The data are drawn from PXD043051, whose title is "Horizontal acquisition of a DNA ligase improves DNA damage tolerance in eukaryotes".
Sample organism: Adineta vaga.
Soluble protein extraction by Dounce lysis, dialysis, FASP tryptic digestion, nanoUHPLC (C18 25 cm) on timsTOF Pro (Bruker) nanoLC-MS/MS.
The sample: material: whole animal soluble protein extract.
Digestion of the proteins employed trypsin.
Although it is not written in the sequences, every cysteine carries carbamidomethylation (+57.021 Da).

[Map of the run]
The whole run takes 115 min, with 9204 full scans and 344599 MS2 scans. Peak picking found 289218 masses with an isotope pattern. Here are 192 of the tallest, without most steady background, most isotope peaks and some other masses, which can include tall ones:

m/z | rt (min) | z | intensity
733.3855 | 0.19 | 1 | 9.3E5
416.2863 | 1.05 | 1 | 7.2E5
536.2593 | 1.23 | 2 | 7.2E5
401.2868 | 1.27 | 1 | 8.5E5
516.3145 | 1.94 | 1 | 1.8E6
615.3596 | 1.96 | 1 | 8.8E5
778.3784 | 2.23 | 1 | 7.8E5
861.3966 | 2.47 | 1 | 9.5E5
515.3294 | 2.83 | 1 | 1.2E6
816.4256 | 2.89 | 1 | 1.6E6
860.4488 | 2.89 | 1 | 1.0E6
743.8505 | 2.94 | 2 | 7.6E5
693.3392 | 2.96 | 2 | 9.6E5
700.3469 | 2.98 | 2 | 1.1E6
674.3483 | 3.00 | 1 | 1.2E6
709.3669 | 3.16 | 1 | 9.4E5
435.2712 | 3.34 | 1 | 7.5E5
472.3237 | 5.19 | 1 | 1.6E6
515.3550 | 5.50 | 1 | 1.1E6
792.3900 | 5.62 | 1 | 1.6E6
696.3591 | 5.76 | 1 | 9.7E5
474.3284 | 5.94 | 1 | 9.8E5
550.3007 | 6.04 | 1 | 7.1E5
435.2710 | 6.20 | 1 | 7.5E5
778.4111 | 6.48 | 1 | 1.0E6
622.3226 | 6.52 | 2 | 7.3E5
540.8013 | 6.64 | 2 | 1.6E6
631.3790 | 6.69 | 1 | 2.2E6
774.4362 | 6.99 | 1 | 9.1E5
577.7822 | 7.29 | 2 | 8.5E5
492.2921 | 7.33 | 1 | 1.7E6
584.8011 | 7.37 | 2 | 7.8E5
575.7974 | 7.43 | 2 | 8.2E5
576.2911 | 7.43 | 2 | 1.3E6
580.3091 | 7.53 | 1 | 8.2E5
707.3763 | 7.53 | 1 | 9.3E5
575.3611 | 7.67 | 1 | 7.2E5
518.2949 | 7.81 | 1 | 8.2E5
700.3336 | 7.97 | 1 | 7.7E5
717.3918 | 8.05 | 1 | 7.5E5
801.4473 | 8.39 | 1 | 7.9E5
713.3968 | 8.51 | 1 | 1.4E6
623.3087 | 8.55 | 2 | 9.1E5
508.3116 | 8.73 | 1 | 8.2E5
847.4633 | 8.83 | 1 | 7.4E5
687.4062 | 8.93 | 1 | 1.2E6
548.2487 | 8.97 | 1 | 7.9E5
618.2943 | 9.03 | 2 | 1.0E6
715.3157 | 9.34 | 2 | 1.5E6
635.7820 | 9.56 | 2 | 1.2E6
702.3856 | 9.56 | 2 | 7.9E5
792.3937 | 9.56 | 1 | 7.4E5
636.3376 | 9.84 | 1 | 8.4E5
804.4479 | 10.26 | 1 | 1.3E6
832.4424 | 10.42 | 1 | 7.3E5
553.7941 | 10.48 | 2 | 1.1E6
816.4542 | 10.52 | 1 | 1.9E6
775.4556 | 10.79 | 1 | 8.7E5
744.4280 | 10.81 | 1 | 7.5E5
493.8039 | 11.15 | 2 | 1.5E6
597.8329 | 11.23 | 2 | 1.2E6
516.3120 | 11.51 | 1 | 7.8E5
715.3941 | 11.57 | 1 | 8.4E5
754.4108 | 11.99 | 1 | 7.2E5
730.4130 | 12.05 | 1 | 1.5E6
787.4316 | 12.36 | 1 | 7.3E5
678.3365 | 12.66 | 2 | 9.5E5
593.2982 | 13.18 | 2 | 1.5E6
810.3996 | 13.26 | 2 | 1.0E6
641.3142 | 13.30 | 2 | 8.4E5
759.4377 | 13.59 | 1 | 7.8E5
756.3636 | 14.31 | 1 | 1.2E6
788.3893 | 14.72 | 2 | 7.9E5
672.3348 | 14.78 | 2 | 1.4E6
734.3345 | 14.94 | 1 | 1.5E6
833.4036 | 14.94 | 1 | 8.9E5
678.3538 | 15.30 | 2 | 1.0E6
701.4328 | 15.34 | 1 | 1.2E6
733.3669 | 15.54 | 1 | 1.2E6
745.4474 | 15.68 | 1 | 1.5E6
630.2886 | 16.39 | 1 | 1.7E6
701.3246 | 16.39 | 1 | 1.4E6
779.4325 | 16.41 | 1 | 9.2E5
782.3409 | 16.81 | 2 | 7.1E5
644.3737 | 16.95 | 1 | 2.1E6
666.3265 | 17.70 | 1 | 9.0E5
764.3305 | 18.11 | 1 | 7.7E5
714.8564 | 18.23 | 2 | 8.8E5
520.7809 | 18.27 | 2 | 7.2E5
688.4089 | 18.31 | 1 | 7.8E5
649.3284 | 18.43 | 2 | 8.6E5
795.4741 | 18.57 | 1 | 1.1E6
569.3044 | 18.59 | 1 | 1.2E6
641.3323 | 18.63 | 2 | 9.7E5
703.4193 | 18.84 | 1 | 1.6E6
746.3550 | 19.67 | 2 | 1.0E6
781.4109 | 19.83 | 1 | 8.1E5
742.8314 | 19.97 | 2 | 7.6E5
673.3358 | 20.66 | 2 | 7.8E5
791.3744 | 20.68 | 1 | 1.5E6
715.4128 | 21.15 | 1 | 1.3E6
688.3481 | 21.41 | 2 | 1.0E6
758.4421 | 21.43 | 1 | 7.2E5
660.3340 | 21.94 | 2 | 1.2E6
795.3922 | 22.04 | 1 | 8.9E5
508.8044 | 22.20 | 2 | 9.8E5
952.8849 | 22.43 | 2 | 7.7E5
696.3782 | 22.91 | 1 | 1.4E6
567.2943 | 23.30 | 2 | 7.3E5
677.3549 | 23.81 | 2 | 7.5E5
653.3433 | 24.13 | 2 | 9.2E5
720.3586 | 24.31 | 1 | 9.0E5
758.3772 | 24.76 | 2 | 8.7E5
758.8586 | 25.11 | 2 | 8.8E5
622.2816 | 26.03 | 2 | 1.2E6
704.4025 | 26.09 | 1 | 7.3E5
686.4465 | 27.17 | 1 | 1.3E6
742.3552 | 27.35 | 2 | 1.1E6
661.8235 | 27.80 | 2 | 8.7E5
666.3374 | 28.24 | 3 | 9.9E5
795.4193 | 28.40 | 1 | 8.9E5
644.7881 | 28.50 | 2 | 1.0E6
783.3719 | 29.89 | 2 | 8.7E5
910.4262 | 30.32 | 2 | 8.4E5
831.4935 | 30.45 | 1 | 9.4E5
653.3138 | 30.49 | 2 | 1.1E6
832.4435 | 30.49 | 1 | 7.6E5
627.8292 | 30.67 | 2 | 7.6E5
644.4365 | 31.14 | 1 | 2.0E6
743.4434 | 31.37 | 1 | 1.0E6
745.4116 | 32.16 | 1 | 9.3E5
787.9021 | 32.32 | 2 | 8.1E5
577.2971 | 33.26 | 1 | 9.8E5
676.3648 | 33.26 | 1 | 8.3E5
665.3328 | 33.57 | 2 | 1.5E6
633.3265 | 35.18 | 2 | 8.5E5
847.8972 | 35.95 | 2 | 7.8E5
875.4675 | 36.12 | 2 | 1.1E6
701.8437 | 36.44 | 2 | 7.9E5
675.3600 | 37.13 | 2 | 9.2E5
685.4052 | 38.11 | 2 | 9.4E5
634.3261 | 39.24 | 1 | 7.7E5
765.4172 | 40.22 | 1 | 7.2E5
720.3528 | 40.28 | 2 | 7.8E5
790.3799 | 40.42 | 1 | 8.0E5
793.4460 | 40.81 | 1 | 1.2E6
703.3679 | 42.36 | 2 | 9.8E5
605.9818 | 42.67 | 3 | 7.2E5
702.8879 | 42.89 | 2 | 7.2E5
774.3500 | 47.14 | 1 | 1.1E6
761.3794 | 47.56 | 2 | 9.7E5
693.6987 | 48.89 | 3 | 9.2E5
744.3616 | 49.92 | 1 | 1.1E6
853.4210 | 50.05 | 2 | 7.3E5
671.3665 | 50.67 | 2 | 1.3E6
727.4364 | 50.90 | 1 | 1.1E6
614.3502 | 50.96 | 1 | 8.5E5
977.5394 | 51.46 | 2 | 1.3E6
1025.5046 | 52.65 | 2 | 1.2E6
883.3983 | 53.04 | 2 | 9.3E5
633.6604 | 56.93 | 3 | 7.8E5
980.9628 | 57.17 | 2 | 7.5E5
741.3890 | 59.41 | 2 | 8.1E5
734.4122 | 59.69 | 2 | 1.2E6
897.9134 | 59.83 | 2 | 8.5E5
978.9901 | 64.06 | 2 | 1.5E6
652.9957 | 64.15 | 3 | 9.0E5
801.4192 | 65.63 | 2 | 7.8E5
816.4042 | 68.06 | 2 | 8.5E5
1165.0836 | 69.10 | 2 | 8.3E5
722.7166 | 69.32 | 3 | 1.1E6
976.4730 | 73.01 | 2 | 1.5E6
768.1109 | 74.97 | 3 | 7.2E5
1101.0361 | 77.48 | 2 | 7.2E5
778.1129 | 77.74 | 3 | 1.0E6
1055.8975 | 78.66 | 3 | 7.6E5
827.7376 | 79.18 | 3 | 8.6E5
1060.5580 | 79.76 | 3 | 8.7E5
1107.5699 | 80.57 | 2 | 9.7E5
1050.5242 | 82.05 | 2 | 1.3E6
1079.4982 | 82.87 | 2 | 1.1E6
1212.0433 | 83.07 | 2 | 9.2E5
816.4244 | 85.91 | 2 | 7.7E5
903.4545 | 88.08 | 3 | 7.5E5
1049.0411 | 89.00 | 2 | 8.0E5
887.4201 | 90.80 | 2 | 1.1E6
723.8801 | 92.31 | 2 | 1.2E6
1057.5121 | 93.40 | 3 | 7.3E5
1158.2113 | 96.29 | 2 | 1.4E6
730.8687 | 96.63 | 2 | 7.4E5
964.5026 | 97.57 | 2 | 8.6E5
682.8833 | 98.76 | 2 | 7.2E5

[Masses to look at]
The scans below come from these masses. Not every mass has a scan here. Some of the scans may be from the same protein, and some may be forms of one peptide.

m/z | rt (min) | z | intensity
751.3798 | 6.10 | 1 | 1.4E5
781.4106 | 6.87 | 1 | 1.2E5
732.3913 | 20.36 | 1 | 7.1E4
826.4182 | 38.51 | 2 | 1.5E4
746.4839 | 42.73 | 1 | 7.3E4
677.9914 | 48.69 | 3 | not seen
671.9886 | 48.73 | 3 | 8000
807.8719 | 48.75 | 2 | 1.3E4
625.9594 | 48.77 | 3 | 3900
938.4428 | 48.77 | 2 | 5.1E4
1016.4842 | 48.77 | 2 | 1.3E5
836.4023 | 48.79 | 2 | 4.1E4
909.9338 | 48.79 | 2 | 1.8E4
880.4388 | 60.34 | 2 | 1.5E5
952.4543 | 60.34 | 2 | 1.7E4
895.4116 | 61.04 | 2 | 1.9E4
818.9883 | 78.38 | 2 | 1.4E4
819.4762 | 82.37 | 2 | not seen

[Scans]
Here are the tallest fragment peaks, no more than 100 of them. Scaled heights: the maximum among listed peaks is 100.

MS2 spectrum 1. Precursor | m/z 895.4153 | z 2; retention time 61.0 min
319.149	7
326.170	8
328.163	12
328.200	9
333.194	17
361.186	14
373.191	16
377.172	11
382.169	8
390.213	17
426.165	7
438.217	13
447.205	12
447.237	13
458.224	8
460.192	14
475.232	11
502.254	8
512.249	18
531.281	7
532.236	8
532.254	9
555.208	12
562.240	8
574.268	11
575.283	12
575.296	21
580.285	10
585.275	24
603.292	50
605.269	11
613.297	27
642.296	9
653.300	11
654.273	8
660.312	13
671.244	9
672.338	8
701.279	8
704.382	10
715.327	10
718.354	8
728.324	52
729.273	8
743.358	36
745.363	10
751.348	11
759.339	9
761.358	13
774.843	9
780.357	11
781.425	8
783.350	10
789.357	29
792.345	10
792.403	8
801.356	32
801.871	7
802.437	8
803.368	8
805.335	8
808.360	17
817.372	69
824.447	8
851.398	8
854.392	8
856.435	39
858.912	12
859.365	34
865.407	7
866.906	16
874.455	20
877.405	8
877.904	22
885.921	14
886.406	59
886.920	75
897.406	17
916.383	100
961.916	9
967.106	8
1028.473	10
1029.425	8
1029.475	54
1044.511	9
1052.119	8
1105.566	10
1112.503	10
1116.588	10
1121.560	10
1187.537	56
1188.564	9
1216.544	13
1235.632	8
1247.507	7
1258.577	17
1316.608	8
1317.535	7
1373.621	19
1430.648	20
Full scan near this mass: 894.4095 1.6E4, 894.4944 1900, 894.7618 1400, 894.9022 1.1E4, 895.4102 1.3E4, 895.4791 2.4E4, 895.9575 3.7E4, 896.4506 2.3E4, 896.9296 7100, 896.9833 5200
Explained peaks: a4 at 333.194; b4 at 361.186; a6 at 447.237; b6 at 475.232; y5 at 512.249; b7 at 532.254; a8 at 575.296; b8-H2O at 585.275; b8 at 603.292; y6 at 613.297; b9-H2O at 642.296; b9 at 660.312; y16++ at 715.327; y7 at 728.324; b10-H2O at 743.358; b10 at 761.358; b18-H2O++ at 792.345; b18++ at 801.356; y18-H2O++ at 808.360; y18++ at 817.372; b11-H2O at 856.435; y8 at 859.365; y19++ at 866.906; prec-H2O++ at 886.406; y9 at 916.383; y10 at 1029.475; y11-H2O at 1112.503; y12 at 1187.537; y13 at 1258.577
Assignment: GVGFGGGAGTLGMDTGEHLG
Est. probability: 0.99
Next best: n/a
From: LIM zinc-binding domain-containing protein (EDS130_LOCUS35649, A0A815LZR7, Adineta ricciae)

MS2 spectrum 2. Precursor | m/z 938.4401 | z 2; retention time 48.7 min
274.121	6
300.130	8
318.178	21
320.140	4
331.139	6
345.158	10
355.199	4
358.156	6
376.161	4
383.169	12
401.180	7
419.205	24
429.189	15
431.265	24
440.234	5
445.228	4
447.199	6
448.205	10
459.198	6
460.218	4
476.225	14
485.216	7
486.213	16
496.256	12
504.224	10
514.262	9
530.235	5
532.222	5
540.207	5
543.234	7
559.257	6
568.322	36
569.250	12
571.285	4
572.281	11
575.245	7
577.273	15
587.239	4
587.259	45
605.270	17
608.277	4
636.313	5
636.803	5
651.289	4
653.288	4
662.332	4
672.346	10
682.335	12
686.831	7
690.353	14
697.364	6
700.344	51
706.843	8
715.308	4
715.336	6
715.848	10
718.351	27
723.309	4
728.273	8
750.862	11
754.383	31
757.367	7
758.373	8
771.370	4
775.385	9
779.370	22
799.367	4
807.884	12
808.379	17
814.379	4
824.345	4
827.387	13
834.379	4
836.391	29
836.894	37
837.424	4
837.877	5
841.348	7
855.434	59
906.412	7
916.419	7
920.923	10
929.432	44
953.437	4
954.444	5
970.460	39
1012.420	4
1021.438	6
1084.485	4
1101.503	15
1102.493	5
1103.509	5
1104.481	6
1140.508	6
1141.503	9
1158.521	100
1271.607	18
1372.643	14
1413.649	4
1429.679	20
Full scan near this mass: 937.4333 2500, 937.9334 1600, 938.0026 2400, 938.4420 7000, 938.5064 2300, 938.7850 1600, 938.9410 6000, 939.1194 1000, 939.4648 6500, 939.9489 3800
Explained peaks: y3 at 318.178; b5-H2O at 358.156; b5 at 376.161; a6 at 419.205; b6-H2O at 429.189; y4 at 431.265; b6 at 447.199; a7 at 476.225; b7-H2O at 486.213; b7 at 504.224; y5 at 568.322; a8 at 577.273; b8-H2O at 587.259; b8 at 605.270; y12++ at 636.313; y13++ at 686.831; a9 at 690.353; y6 at 697.364; b9-H2O at 700.344; y14++ at 715.336; b9 at 718.351; b16++ at 723.309; y15++ at 750.862; y7 at 754.383; b10-H2O at 757.367; b10 at 775.385; y16++ at 779.370; b18-H2O++ at 799.367; y17++ at 807.884; y17++ iso1 at 808.379; y18-H2O++ at 827.387; y18++ at 836.391; y18++ iso1 at 836.894; y8-H2O at 837.424; y8 at 855.434; b11 at 906.412; prec-H2O++ at 929.432; y9-NH3 at 953.437; y9 at 970.460; b12 at 1021.438; y10-NH3 at 1084.485; y10 at 1101.503; b13-H2O at 1104.481; y11-H2O at 1140.508; y11-NH3 at 1141.503; y11 at 1158.521; y12 at 1271.607; y13 at 1372.643; y14 at 1429.679
Assignment: GFGGGAGTLGMDTGEHLGNK
Est. probability: 0.99
Next best: n/a
From: LIM zinc-binding domain-containing protein (EDS130_LOCUS35649, A0A815LZR7, Adineta ricciae)

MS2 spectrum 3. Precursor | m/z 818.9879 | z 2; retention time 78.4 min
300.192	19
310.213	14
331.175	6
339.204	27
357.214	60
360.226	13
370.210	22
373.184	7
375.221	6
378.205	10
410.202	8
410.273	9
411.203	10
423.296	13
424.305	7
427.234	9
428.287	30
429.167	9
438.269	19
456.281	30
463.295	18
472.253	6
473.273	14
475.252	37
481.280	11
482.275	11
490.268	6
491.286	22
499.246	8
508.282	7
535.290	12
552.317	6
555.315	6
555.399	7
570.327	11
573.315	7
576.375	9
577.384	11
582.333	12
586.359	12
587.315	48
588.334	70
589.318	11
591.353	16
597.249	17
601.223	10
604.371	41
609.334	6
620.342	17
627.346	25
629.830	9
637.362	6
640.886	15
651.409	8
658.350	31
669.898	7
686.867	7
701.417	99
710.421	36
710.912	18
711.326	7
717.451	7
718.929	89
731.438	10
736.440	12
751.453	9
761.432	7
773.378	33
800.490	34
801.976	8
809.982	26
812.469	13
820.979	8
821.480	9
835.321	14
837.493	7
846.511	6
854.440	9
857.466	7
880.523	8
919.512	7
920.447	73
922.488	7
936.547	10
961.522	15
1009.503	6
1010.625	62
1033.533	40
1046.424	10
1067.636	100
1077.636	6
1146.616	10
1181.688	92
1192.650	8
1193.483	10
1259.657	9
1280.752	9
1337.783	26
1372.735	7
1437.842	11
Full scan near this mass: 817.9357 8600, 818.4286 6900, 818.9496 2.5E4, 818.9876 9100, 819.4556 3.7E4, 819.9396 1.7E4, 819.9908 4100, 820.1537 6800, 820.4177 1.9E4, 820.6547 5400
Explained peaks: b3 at 300.192; internal PLV at 310.213; b4-H2O at 339.204; b4 at 357.214; y3 at 360.226; internal VGVN at 370.210; internal PLVI at 423.296; a5 at 428.287; b5-H2O at 438.269; b5 at 456.281; y4 at 475.252; b6-H2O at 552.317; b6 at 570.327; y11-H2O++ at 582.333; y5 at 588.334; y11++ at 591.353; b7-H2O at 609.334; b7 at 627.346; y12++ at 640.886; internal PLVILD at 651.409; y6 at 701.417; y14-NH3++ at 710.421; y14++ at 718.929; y7 at 800.490; prec-H2O++ at 809.982; b9 at 837.493; b10-NH3 at 919.512; b10 at 936.547; y9 at 1010.625; y10 at 1067.636; y11 at 1181.688; y12 at 1280.752; y13 at 1337.783
Assignment: TVVGVNGPLVILDNVK
Est. probability: 0.99
Next best: n/a
From: Vacuolar proton pump subunit B (EDS130_LOCUS17634, A0A814KS23, Adineta ricciae)
Probably co-isolated: LLTYLIFDAPTQGGK, 2+, precursor 818.95. Ions: b4 at 491.286; y6 at 587.315; b5 at 604.371; y7 at 658.350; b6 at 717.451; y8 at 773.378; y9 at 920.447; y10 at 1033.533; y11 at 1146.616

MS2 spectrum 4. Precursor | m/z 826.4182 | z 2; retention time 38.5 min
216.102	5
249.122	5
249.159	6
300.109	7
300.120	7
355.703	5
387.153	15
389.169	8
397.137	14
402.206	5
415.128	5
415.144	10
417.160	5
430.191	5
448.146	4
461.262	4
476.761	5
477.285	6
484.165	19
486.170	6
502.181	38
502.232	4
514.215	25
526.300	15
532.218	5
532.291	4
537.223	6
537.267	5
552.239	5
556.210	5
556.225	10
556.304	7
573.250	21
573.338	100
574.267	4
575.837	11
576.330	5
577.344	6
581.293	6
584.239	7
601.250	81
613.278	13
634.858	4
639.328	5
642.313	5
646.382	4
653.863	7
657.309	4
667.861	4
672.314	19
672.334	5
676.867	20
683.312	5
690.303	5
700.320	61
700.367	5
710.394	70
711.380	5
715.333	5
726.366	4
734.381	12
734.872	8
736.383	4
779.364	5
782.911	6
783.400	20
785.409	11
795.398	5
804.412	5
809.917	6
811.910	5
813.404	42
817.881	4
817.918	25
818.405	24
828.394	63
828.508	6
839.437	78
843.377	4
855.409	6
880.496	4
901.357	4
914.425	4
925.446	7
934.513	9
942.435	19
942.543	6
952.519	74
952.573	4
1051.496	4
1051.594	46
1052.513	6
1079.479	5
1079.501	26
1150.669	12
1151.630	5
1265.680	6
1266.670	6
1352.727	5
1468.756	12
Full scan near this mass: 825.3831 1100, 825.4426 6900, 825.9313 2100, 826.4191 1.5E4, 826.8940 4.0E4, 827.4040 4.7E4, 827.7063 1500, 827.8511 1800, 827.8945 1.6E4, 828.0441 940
Explained peaks: b3 at 300.120; b4 at 387.153; y8++ at 476.761; b5-H2O at 484.165; b5 at 502.181; internal PDSDV at 514.215; y9++ at 526.300; y5-NH3 at 556.304; y5 at 573.338; y10++ at 575.837; b6 at 601.250; y12-H2O++ at 667.861; y12++ at 676.867; b7 at 700.320; y6 at 710.394; y13++ at 734.381; y14++ at 782.911; a8 at 785.409; b8-H2O at 795.398; b8 at 813.404; prec-NH3++ at 817.918; y7 at 839.437; y8-H2O at 934.513; b9 at 942.435; y8 at 952.519; y9 at 1051.594; b10 at 1079.501; y10 at 1150.669; y11 at 1265.680; y12 at 1352.727
Assignment: SPDSDVVLEHPTISR
Est. probability: 0.99
Next best: n/a
From: Uncharacterized protein (JYZ213_LOCUS657, A0A813MP45, Adineta steineri)

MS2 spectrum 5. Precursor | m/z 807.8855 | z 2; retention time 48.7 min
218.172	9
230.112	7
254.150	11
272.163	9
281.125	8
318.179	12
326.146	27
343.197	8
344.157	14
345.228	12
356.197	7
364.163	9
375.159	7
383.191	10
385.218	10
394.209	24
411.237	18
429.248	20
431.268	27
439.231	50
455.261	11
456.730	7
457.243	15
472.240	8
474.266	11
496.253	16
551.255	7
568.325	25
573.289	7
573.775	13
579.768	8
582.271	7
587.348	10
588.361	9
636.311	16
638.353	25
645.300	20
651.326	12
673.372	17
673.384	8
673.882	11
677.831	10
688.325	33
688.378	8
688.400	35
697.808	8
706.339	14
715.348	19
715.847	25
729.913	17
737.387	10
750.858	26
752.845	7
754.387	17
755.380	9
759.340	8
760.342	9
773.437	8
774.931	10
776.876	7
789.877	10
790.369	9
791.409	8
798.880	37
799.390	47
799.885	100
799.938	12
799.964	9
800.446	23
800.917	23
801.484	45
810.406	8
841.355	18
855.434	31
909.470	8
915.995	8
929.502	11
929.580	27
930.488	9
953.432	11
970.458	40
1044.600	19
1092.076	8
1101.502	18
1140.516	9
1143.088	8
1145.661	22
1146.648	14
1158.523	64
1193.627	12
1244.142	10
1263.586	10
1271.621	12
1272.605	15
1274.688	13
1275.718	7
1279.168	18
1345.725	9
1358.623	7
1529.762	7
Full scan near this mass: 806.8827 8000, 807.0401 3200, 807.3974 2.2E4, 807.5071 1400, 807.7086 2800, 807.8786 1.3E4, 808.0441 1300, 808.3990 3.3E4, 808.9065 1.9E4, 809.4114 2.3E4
Relative to scan 2, this peptide measures about 261.11 Da lighter. The two peak together, so the shorter may have broken off the longer in the ion source. Shared peaks include scan 2's y8, y9, y10, y11, y12, y12++, y14++ and y15++. Moved by the same mass: that scan's b8 to 344.157 (b5 here), b9 to 457.243 (b6 here), b11 to 645.300 (b8 here), b12 to 760.342 (b9 here).
Explained peaks: internal GTL-H2O at 254.150; internal GTL at 272.163; y3 at 318.179; b5-H2O at 326.146; internal AGTL at 343.197; b5 at 344.157; a6 at 429.248; y4 at 431.268; b6-H2O at 439.231; b6 at 457.243; b7-H2O at 496.253; y10++ at 551.255; y5 at 568.325; y11++ at 579.768; y12++ at 636.311; b8 at 645.300; y13-H2O++ at 677.831; y14-H2O++ at 706.339; y14++ at 715.348; y14++ iso1 at 715.847; y15++ at 750.858; y7 at 754.387; b9 at 760.342; prec-H2O++ at 798.880; y8 at 855.434; y9-NH3 at 953.432; y9 at 970.458; y10 at 1101.502; y11-H2O at 1140.516; y11 at 1158.523; y12 at 1271.621
Assignment: GGAGTLGMDTGEHLGNK
Est. probability: 0.99
Next best: n/a
From: LIM zinc-binding domain-containing protein (EDS130_LOCUS35649, A0A815LZR7, Adineta ricciae)

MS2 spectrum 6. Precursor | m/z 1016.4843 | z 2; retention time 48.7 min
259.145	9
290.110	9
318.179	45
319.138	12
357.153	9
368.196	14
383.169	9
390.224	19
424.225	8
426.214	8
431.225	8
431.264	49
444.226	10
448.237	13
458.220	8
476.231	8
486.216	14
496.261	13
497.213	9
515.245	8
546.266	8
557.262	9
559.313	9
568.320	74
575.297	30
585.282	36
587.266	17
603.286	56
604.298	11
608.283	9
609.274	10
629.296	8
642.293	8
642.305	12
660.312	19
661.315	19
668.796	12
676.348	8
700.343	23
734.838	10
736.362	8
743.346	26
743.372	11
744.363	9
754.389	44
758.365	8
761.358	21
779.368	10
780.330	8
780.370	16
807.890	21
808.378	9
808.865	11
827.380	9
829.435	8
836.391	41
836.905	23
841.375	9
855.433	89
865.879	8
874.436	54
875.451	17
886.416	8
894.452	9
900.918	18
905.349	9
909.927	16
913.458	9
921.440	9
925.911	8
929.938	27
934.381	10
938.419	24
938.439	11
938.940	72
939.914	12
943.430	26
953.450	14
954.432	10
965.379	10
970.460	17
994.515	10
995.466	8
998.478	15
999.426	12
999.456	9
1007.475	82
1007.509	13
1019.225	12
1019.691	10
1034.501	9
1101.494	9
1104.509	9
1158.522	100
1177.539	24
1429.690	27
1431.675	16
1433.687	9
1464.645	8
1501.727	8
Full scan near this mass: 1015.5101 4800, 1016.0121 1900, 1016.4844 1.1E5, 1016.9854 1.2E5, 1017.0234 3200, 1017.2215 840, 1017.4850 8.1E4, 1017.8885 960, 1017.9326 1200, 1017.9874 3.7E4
Relative to scan 2, this peptide measures about 156.09 Da heavier. The two peak together, so the shorter may have broken off the longer in the ion source. The peaks in common include that scan's y8, y9, y10, y11, y14, y16++, y17++ and y18++. Moved by the same mass: that scan's b6 to 603.286 (b8 here), b7 to 660.312 (b9 here), b8 to 761.358 (b10 here), b9 to 874.436 (b11 here), b12 to 1177.539 (b14 here).
Explained peaks: y3 at 318.179; internal GFGG at 319.138; y4 at 431.264; y5 at 568.320; a8 at 575.297; b8-H2O at 585.282; b8 at 603.286; b9-H2O at 642.305; b9 at 660.312; y7-H2O at 736.362; b10-H2O at 743.346; y7 at 754.389; b10 at 761.358; y16++ at 779.368; y17++ at 807.890; y18-H2O++ at 827.380; y18++ at 836.391; y8 at 855.433; b11 at 874.436; b20++ at 886.416; y19-H2O++ at 900.918; y19++ at 909.927; b12-H2O at 913.458; y20-NH3++ at 929.938; y20++ at 938.439; b21++ at 943.430; y9-NH3 at 953.450; y9 at 970.460; prec-H2O++ at 1007.475; y10 at 1101.494; y11 at 1158.522; b14 at 1177.539; y14 at 1429.690; b17 at 1464.645
Assignment: GVGFGGGAGTLGMDTGEHLGNK
Est. probability: 0.99
Next best: n/a
From: LIM zinc-binding domain-containing protein (EDS130_LOCUS35649, A0A815LZR7, Adineta ricciae)

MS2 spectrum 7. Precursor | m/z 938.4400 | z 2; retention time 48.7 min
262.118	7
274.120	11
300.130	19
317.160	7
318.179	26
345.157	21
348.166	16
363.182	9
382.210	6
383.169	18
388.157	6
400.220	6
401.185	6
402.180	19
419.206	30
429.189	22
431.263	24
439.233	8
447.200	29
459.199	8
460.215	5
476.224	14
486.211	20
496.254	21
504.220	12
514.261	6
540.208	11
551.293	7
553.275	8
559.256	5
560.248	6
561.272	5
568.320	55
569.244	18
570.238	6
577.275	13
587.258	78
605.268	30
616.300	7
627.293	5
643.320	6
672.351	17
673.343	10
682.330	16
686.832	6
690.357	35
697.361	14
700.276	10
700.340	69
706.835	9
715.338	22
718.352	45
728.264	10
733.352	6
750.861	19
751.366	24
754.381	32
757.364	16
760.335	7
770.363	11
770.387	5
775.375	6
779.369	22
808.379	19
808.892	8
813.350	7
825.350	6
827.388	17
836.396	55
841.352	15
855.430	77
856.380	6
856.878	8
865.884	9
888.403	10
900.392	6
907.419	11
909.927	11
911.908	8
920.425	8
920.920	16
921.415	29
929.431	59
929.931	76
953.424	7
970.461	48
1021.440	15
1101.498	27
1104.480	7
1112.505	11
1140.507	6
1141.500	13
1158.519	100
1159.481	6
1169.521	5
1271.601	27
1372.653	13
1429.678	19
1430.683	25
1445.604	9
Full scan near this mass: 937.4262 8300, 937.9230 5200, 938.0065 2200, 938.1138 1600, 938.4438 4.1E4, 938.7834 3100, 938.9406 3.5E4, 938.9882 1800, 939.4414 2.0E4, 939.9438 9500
The same precursor as scan 2 and at about the same time. Shared peaks include that scan's y12, y13, y13++, y14, y14++, y15++, y16++ and y18++.
Explained peaks: b3 at 262.118; y3 at 318.179; a6 at 419.206; b6-H2O at 429.189; y4 at 431.263; b6 at 447.200; a7 at 476.224; b7-H2O at 486.211; b7 at 504.220; y5-NH3 at 551.293; y5 at 568.320; a8 at 577.275; b8-H2O at 587.258; b8 at 605.268; y12-H2O++ at 627.293; y13++ at 686.832; a9 at 690.357; y6 at 697.361; b9-H2O at 700.340; y14-NH3++ at 706.835; y14++ at 715.338; b9 at 718.352; y15++ at 750.861; y15++ iso1 at 751.366; y7 at 754.381; b10-H2O at 757.364; y16-H2O++ at 770.363; b10 at 775.375; y16++ at 779.369; y18-H2O++ at 827.388; y18++ at 836.396; y8 at 855.430; b19-H2O++ at 856.380; b19-NH3++ at 856.878; b11-H2O at 888.403; y19++ at 909.927; prec-H2O++ at 929.431; prec-NH3++ at 929.931; y9-NH3 at 953.424; y9 at 970.461; b12 at 1021.440; y10 at 1101.498; b13-H2O at 1104.480; y11-H2O at 1140.507; y11-NH3 at 1141.500; y11 at 1158.519; y12 at 1271.601; y13 at 1372.653; y14 at 1429.678; y14 iso1 at 1430.683; b16 at 1445.604
Assignment: GFGGGAGTLGMDTGEHLGNK
Est. probability: 0.99
Next best: n/a
From: LIM zinc-binding domain-containing protein (EDS130_LOCUS35649, A0A815LZR7, Adineta ricciae)

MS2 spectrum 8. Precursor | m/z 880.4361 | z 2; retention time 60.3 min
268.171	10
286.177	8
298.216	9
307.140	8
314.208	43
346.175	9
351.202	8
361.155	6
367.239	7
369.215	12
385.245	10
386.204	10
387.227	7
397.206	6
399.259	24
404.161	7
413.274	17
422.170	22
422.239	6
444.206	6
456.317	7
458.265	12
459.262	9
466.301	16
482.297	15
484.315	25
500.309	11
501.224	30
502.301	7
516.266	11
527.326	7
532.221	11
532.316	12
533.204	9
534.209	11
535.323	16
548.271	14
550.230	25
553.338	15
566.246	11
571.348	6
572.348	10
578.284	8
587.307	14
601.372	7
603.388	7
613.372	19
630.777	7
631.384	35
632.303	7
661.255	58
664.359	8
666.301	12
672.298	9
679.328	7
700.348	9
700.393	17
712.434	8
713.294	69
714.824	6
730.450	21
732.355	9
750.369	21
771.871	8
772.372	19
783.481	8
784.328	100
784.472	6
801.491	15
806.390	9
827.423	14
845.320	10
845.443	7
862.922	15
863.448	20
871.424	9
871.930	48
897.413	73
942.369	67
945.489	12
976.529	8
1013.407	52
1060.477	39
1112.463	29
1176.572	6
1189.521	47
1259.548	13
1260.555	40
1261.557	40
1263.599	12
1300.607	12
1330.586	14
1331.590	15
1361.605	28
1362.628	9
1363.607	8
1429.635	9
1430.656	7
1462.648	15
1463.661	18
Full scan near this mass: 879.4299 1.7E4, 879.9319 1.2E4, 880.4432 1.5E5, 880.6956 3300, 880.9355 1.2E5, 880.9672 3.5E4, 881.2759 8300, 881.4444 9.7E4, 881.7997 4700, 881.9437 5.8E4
Explained peaks: internal ALT at 286.177; b3 at 298.216; b4 at 399.259; y3-H2O at 404.161; y3 at 422.170; b5-H2O at 482.297; b5 at 500.309; y4-H2O at 532.221; y4-NH3 at 533.204; y4 at 550.230; b6-H2O at 553.338; b6 at 571.348; y10++ at 630.777; y11-H2O++ at 672.298; b7 at 700.393; y5 at 713.294; y6 at 784.328; b8-H2O at 845.443; b8 at 863.448; prec-H2O++ at 871.424; prec-NH3++ at 871.930; y7 at 897.413; b9 at 976.529; y8 at 1060.477; y9 at 1189.521; y10 at 1260.555; y10 iso1 at 1261.557; y11 at 1361.605; y12 at 1462.648; y12 iso1 at 1463.661
Assignment: IALTTAEYLAYQCDK
Est. probability: 0.99
Next best: n/a
From: a variant or close relative of Vacuolar proton pump subunit B (EDS130_LOCUS17634, A0A814KS23, Adineta ricciae)

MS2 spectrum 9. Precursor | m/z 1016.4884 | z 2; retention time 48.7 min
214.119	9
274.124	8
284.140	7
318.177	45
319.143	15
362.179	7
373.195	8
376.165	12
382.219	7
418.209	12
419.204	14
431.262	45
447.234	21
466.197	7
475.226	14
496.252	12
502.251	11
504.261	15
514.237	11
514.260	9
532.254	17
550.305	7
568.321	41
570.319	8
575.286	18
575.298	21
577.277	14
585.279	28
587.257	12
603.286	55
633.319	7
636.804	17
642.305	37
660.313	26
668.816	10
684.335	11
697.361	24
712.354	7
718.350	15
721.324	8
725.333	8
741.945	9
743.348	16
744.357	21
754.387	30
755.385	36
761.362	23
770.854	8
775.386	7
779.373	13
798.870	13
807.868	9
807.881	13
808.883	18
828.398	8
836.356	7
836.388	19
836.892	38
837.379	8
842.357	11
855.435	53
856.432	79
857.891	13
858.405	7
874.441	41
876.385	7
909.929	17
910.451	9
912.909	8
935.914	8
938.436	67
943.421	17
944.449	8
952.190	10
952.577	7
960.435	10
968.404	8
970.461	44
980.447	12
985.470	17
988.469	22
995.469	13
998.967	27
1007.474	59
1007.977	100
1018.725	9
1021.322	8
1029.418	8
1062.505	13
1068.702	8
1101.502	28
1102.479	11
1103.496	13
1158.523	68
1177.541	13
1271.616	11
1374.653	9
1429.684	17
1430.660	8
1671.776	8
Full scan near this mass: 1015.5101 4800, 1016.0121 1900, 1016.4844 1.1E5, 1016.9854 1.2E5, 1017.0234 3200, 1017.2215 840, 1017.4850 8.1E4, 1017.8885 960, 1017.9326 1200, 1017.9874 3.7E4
The same precursor as scan 6 and at about the same time. Shared peaks include scan 6's y10, y11, y14, y16++, y17++, y18++, y19++ and y20++.
Explained peaks: b3 at 214.119; y3 at 318.177; b5 at 418.209; y4 at 431.262; a6 at 447.234; b6 at 475.226; a7 at 504.261; b7-H2O at 514.237; b7 at 532.254; y5 at 568.321; a8 at 575.298; b8-H2O at 585.279; b8 at 603.286; b9-H2O at 642.305; b9 at 660.313; y6 at 697.361; b10-H2O at 743.348; y7 at 754.387; b10 at 761.362; y16-NH3++ at 770.854; y16++ at 779.373; y17-H2O++ at 798.870; y17++ at 807.881; y18++ at 836.388; y18++ iso1 at 836.892; y8 at 855.435; b11-H2O at 856.432; b19++ at 857.891; b11 at 874.441; y19++ at 909.929; y20++ at 938.436; b21++ at 943.421; y9 at 970.461; prec-H2O++ at 1007.474; prec-NH3++ at 1007.977; b13 at 1062.505; y10 at 1101.502; y11 at 1158.523; b14 at 1177.541; y12 at 1271.616; y14 at 1429.684; y18 at 1671.776
Assignment: GVGFGGGAGTLGMDTGEHLGNK
Est. probability: 0.99
Next best: n/a
From: LIM zinc-binding domain-containing protein (EDS130_LOCUS35649, A0A815LZR7, Adineta ricciae)

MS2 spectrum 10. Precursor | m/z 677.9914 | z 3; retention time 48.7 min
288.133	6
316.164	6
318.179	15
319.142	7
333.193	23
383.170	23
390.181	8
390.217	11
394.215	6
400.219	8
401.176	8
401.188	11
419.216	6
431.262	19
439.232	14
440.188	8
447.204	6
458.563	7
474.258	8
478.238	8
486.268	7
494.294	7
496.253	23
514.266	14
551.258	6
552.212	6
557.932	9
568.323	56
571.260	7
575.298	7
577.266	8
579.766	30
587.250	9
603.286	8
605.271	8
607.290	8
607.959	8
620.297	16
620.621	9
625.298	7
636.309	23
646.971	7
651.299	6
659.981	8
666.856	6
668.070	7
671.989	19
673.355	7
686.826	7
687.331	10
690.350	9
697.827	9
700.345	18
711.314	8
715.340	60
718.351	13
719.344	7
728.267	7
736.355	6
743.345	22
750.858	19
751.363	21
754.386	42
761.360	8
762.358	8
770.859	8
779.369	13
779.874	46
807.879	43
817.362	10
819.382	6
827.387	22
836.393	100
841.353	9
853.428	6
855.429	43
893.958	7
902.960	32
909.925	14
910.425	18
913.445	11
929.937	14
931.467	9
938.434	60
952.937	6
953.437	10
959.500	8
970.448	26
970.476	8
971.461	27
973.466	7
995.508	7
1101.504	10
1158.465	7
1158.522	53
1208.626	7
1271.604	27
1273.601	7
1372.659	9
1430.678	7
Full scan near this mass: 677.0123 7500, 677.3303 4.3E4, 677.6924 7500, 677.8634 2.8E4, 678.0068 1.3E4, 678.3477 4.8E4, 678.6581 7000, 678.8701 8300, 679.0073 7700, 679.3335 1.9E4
Same neutral mass as scan 6, in a different charge state and at about the same time. Shared peaks include scan 6's y9, y10, y11, y16++, y17++, y18++, y19++ and y20++.
Explained peaks: y3 at 318.179; internal GFGG at 319.142; y8-H2O++ at 419.216; y4 at 431.262; y10++ at 551.258; y5 at 568.323; y11-NH3++ at 571.260; a8 at 575.298; y11++ at 579.766; b8 at 603.286; y12++ at 636.309; prec-H2O+++ at 671.989; y13++ at 686.826; y13++ iso1 at 687.331; y14++ at 715.340; b10-H2O at 743.345; y15++ at 750.858; y15++ iso1 at 751.363; y7 at 754.386; b10 at 761.360; y16-NH3++ at 770.859; y16++ at 779.369; y17++ at 807.879; y18-H2O++ at 827.387; y18++ at 836.393; y8 at 855.429; y19++ at 909.925; y19++ iso1 at 910.425; b12-H2O at 913.445; y20-NH3++ at 929.937; b12 at 931.467; y20++ at 938.434; y9-NH3 at 953.437; y9 at 970.448; y10 at 1101.504; y11 at 1158.522; y12 at 1271.604; y13 at 1372.659
Assignment: GVGFGGGAGTLGMDTGEHLGNK
Est. probability: 0.99
Next best: n/a
From: LIM zinc-binding domain-containing protein (EDS130_LOCUS35649, A0A815LZR7, Adineta ricciae)

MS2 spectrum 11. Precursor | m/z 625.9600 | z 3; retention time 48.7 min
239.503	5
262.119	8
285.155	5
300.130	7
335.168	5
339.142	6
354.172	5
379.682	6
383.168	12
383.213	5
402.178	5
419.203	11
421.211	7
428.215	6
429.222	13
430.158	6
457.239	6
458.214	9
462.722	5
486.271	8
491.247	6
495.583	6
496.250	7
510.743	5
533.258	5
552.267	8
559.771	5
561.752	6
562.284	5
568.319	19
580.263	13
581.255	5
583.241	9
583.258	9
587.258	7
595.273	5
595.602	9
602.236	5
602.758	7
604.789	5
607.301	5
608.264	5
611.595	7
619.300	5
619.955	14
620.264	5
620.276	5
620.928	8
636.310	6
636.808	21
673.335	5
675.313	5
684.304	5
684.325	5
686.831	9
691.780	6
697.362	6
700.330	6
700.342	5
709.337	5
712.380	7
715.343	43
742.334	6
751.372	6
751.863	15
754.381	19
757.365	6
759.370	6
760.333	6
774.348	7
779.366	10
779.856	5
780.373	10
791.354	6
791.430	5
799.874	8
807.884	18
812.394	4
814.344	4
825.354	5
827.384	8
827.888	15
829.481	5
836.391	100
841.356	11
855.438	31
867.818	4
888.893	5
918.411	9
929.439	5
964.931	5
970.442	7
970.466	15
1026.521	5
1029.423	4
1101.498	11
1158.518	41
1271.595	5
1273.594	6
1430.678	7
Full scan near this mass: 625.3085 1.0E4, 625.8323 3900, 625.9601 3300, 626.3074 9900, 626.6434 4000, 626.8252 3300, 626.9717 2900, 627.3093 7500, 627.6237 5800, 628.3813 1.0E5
Same neutral mass as scan 7, in a different charge state and at about the same time. The peaks in common include scan 7's y9, y10, y11, y12, y13++, y14++, y16++ and y18++.
Explained peaks: b3 at 262.119; internal LGN at 285.155; y8++ at 428.215; y5 at 568.319; b8-H2O at 587.258; prec-H2O+++ at 619.955; prec-NH3+++ at 620.276; y12++ at 636.310; y13++ at 686.831; y6 at 697.362; b9-H2O at 700.342; y14++ at 715.343; y15-NH3++ at 742.334; y7 at 754.381; b10-H2O at 757.365; y16++ at 779.366; b17++ at 779.856; y17++ at 807.884; y18-H2O++ at 827.384; y18-NH3++ at 827.888; y18++ at 836.391; y8 at 855.438; y9 at 970.466; y10 at 1101.498; y11 at 1158.518; y12 at 1271.595
Assignment: GFGGGAGTLGMDTGEHLGNK
Est. probability: 0.99
Next best: n/a
From: LIM zinc-binding domain-containing protein (EDS130_LOCUS35649, A0A815LZR7, Adineta ricciae)

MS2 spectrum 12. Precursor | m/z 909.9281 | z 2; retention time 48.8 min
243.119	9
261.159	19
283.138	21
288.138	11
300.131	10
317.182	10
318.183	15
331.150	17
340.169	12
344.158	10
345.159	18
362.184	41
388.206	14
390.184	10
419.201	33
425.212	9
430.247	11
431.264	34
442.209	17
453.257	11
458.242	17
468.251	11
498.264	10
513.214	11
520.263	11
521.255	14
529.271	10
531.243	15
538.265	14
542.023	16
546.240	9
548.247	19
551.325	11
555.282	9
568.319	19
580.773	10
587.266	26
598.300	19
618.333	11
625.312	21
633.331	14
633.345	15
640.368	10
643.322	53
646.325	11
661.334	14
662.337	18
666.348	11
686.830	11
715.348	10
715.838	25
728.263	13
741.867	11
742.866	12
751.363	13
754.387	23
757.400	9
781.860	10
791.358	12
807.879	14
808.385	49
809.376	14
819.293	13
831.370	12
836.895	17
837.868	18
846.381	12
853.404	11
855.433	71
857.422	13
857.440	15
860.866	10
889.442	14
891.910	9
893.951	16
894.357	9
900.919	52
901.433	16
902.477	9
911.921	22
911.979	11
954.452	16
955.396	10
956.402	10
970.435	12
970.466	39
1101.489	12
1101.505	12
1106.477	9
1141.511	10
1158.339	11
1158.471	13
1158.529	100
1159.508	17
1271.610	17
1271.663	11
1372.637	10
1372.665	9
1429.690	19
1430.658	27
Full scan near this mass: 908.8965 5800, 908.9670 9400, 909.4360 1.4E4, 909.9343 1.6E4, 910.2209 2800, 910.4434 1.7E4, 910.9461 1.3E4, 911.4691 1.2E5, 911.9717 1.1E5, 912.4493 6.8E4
Against scan 11, the neutral mass is about 57.02 Da lighter. Recurring here: scan 11's y8, y9, y10, y11, y12, y13++, y14++ and y17++.
Explained peaks: y2 at 261.159; y3 at 318.183; a5 at 362.184; b5 at 390.184; y4 at 431.264; b7 at 548.247; y5 at 568.319; b8-H2O at 643.322; b8 at 661.334; y13++ at 686.830; y14++ at 715.348; y15-H2O++ at 741.867; y7 at 754.387; y17++ at 807.879; b10-H2O at 831.370; y8 at 855.433; prec-H2O++ at 900.919; prec-NH3++ at 901.433; y9 at 970.466; y10 at 1101.505; y11-NH3 at 1141.511; y11 at 1158.529; y12 at 1271.610; y13 at 1372.665; y14 at 1429.690
Assignment: FGGGAGTLGMDTGEHLGNK
Est. probability: 0.99
Next best: n/a
From: LIM zinc-binding domain-containing protein (EDS130_LOCUS35649, A0A815LZR7, Adineta ricciae)

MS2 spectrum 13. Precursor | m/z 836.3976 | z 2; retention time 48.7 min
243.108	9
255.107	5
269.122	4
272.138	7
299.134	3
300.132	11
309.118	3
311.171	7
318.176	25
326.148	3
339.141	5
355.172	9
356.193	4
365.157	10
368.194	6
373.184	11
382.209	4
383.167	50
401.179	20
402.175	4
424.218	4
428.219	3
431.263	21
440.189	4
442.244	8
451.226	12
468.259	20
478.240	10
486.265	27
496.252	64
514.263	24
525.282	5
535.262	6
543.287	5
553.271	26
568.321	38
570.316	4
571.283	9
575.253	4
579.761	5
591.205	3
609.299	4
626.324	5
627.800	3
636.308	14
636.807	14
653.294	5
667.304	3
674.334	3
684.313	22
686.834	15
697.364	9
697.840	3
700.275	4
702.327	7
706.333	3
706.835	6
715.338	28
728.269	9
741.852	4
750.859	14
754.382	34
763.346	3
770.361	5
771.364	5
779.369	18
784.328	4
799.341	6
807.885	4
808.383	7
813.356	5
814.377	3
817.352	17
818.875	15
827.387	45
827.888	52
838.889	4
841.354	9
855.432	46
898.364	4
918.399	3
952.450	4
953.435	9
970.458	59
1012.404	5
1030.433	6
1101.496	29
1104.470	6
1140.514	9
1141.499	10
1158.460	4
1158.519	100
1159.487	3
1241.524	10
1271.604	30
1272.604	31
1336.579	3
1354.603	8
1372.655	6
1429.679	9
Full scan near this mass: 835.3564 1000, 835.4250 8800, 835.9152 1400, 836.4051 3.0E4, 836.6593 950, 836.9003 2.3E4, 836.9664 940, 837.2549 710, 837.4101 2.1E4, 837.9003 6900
Relative to scan 5, the neutral mass is about 57.02 Da heavier. The peaks in common include scan 5's y9, y10, y11, y11++, y12, y12++, y14++ and y15++. Shifted by that mass: scan 5's b5 to 401.179 (b6 here), b6 to 514.263 (b7 here), b8 to 702.327 (b9 here), b9 to 817.352 (b10 here).
Explained peaks: b4 at 243.108; a5 at 272.138; b5 at 300.132; y3 at 318.176; a6 at 373.184; b6-H2O at 383.167; b6 at 401.179; y4 at 431.263; a7 at 486.265; b7-H2O at 496.252; b7 at 514.263; a8 at 543.287; b8-H2O at 553.271; y5 at 568.321; b8 at 571.283; y11++ at 579.761; y12-NH3++ at 627.800; y12++ at 636.308; y12++ iso1 at 636.807; a9 at 674.334; b9-H2O at 684.313; y13++ at 686.834; y6 at 697.364; b9 at 702.327; y14-H2O++ at 706.333; y14-NH3++ at 706.835; y14++ at 715.338; y15-H2O++ at 741.852; y15++ at 750.859; y7 at 754.382; b17++ at 763.346; y16-H2O++ at 770.361; y16++ at 779.369; b10-H2O at 799.341; y17++ at 807.885; y17++ iso1 at 808.383; b10 at 817.352; prec-H2O++ at 827.387; prec-NH3++ at 827.888; y8 at 855.432; b11 at 918.399; y9-H2O at 952.450; y9-NH3 at 953.435; y9 at 970.458; y10 at 1101.496; b13 at 1104.470; y11-H2O at 1140.514; y11-NH3 at 1141.499; y11 at 1158.519; b14 at 1241.524; y12 at 1271.604; y12 iso1 at 1272.604; b15-H2O at 1336.579; b15 at 1354.603; y13 at 1372.655; y14 at 1429.679
Assignment: GGGAGTLGMDTGEHLGNK
Est. probability: 0.99
Next best: n/a
From: LIM zinc-binding domain-containing protein (EDS130_LOCUS35649, A0A815LZR7, Adineta ricciae)

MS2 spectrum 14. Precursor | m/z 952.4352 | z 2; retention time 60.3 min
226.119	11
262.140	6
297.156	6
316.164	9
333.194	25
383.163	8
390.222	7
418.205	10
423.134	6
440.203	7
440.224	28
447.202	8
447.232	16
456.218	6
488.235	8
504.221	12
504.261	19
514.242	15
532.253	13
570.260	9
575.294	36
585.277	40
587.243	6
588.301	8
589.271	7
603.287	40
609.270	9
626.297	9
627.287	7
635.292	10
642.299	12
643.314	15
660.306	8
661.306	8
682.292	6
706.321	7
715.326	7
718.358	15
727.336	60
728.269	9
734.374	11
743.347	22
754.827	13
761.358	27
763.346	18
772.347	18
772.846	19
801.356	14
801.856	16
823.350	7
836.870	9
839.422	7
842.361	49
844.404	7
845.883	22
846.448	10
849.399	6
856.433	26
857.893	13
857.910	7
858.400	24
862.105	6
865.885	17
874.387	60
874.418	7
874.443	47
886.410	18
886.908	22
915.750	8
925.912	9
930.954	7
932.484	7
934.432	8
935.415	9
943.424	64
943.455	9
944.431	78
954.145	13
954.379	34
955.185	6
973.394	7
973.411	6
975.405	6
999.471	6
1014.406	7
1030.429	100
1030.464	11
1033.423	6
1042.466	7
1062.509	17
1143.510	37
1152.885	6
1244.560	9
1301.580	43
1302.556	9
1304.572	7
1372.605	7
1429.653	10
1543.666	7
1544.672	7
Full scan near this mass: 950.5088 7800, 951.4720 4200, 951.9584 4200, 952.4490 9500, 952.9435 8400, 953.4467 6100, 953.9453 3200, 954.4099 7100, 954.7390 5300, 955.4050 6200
Compared with scan 1, this peptide measures about 114.04 Da heavier. Shared peaks include that scan's b7, b8, b9, b10 and b18++. Moved by the same mass: scan 1's y5 to 626.297 (y6 here), y6 to 727.336 (y7 here), y7 to 842.361 (y8 here), y8 to 973.411 (y9 here), y9 to 1030.429 (y10 here).
Explained peaks: b5 at 418.205; y4 at 440.224; a7 at 504.261; b7-H2O at 514.242; b7 at 532.253; a8 at 575.294; b8-H2O at 585.277; b8 at 603.287; y6-NH3 at 609.270; y6 at 626.297; b9-H2O at 642.299; b9 at 660.306; y15-H2O++ at 706.321; y15++ at 715.326; y7 at 727.336; b10-H2O at 743.347; b10 at 761.358; y17-H2O++ at 763.346; y17++ at 772.347; y17++ iso1 at 772.846; b18++ at 801.356; b18++ iso1 at 801.856; y18-H2O++ at 836.870; y8 at 842.361; y18++ at 845.883; a11 at 846.448; b11-H2O at 856.433; b19++ at 857.893; b19++ iso1 at 858.400; y19-NH3++ at 865.885; y19++ at 874.387; b11 at 874.443; b20++ at 886.410; b20++ iso1 at 886.908; prec-H2O++ at 943.424; y9 at 973.411; y10 at 1030.429; b13 at 1062.509; y11 at 1143.510; y12 at 1244.560; y13 at 1301.580; y14 at 1372.605; y15 at 1429.653; y17 at 1543.666; y17 iso1 at 1544.672
Assignment: GVGFGGGAGTLGMDTGEHLGN
Est. probability: 0.99
Next best: n/a
From: LIM zinc-binding domain-containing protein (EDS130_LOCUS35649, A0A815LZR7, Adineta ricciae)

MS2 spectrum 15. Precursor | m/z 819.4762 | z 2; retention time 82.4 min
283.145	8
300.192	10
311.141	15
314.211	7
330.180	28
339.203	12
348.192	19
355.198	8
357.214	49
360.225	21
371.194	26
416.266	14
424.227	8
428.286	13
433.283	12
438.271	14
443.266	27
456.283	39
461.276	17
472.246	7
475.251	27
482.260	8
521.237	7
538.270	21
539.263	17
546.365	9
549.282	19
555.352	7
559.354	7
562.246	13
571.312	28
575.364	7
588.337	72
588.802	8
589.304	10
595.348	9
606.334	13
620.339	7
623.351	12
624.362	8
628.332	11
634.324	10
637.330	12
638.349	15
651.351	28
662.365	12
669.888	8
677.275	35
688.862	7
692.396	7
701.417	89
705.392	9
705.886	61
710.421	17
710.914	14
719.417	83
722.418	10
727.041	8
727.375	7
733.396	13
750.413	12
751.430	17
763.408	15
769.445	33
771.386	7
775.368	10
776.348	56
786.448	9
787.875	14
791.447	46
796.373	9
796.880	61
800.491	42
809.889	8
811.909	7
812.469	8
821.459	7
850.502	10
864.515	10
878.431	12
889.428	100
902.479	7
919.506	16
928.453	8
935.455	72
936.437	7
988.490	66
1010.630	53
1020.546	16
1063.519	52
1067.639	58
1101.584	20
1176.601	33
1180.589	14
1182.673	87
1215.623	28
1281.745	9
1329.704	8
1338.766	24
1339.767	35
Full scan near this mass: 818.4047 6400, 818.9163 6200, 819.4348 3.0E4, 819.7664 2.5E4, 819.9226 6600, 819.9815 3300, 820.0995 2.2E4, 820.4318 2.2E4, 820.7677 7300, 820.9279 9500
Compared with scan 3, this peptide measures about 0.98 Da heavier. Shared peaks include that scan's b5, y3, y4, y5, y6, y7, y9 and y10. Shifted by that mass: scan 3's b6 to 571.312, b7 to 628.332, y11 to 1182.673, y12 to 1281.745, y13 to 1338.766.
Explained peaks: b3 at 300.192; b4-H2O at 339.203; b4 at 357.214; y3 at 360.225; internal VGVN[Deamidated] at 371.194; a5 at 428.286; b5-H2O at 438.271; b5 at 456.283; y4 at 475.251; b6 at 571.312; y5 at 588.337; b7 at 628.332; y13++ at 669.888; y6 at 701.417; y14-H2O++ at 710.421; y14-NH3++ at 710.914; y14++ at 719.417; y7 at 800.491; y9 at 1010.630; y10 at 1067.639; y11 at 1182.673; y12 at 1281.745; y13 at 1338.766; y13 iso1 at 1339.767
Assignment: TVVGVN[Deamidated]GPLVILDNVK
Est. probability: 0.99
Next best: n/a
From: Vacuolar proton pump subunit B (EDS130_LOCUS17634, A0A814KS23, Adineta ricciae)

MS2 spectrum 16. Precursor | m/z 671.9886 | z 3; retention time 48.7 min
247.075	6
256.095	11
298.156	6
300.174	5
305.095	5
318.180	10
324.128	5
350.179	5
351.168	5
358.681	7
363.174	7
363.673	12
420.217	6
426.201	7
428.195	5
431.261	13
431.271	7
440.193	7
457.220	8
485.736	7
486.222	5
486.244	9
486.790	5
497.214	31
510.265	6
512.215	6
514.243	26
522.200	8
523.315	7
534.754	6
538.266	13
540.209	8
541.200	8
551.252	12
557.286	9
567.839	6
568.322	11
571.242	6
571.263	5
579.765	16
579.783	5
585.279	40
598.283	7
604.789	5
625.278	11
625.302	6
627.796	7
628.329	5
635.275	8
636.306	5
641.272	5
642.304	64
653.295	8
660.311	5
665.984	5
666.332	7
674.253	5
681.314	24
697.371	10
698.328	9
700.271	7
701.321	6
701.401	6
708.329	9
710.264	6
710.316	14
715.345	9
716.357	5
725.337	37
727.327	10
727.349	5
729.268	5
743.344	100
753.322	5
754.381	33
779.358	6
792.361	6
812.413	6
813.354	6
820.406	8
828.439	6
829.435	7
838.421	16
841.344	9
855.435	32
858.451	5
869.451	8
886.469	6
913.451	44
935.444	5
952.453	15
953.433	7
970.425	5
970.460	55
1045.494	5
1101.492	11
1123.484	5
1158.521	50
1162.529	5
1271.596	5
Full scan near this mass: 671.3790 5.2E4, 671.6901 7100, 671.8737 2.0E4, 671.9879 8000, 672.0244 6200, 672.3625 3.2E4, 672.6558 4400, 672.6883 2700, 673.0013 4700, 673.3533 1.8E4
Explained peaks: nothing assigned
Assignment: none found

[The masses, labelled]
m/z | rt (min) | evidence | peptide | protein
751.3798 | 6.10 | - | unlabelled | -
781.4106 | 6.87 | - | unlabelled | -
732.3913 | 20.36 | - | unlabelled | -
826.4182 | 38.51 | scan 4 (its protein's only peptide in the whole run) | SPDSDVVLEHPTISR | Uncharacterized protein (A0A813MP45) (rests on one peptide)
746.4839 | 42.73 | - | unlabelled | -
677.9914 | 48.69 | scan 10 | GVGFGGGAGTLGMDTGEHLGNK | LIM zinc-binding domain-containing protein (A0A815LZR7)
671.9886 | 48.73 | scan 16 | unlabelled | -
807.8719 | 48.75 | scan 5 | GGAGTLGMDTGEHLGNK | LIM zinc-binding domain-containing protein (A0A815LZR7)
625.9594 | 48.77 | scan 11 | GFGGGAGTLGMDTGEHLGNK | LIM zinc-binding domain-containing protein (A0A815LZR7)
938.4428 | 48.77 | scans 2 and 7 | GFGGGAGTLGMDTGEHLGNK | LIM zinc-binding domain-containing protein (A0A815LZR7)
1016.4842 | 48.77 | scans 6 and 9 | GVGFGGGAGTLGMDTGEHLGNK | LIM zinc-binding domain-containing protein (A0A815LZR7)
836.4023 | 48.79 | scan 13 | GGGAGTLGMDTGEHLGNK | LIM zinc-binding domain-containing protein (A0A815LZR7)
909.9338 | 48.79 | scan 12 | FGGGAGTLGMDTGEHLGNK | LIM zinc-binding domain-containing protein (A0A815LZR7)
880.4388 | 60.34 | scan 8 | IALTTAEYLAYQCDK | a variant or close relative of Vacuolar proton pump subunit B (A0A814KS23)
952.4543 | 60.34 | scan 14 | GVGFGGGAGTLGMDTGEHLGN | LIM zinc-binding domain-containing protein (A0A815LZR7)
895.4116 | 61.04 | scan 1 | GVGFGGGAGTLGMDTGEHLG | LIM zinc-binding domain-containing protein (A0A815LZR7)
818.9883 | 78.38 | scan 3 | TVVGVNGPLVILDNVK | Vacuolar proton pump subunit B (A0A814KS23)
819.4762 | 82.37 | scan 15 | TVVGVN[Deamidated]GPLVILDNVK | Vacuolar proton pump subunit B (A0A814KS23)

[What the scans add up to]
- Scans 1, 2, 5, 6, 7, 9, 10, 11, 12, 13 and 14: 7 peptides of LIM zinc-binding domain-containing protein (EDS130_LOCUS35649, A0A815LZR7, Adineta ricciae). These scans cover residues 71-92 of its 113 residues.
- Scans 3, 8 and 15: 2 peptides of Vacuolar proton pump subunit B (EDS130_LOCUS17634, A0A814KS23, Adineta ricciae) or of its close relatives.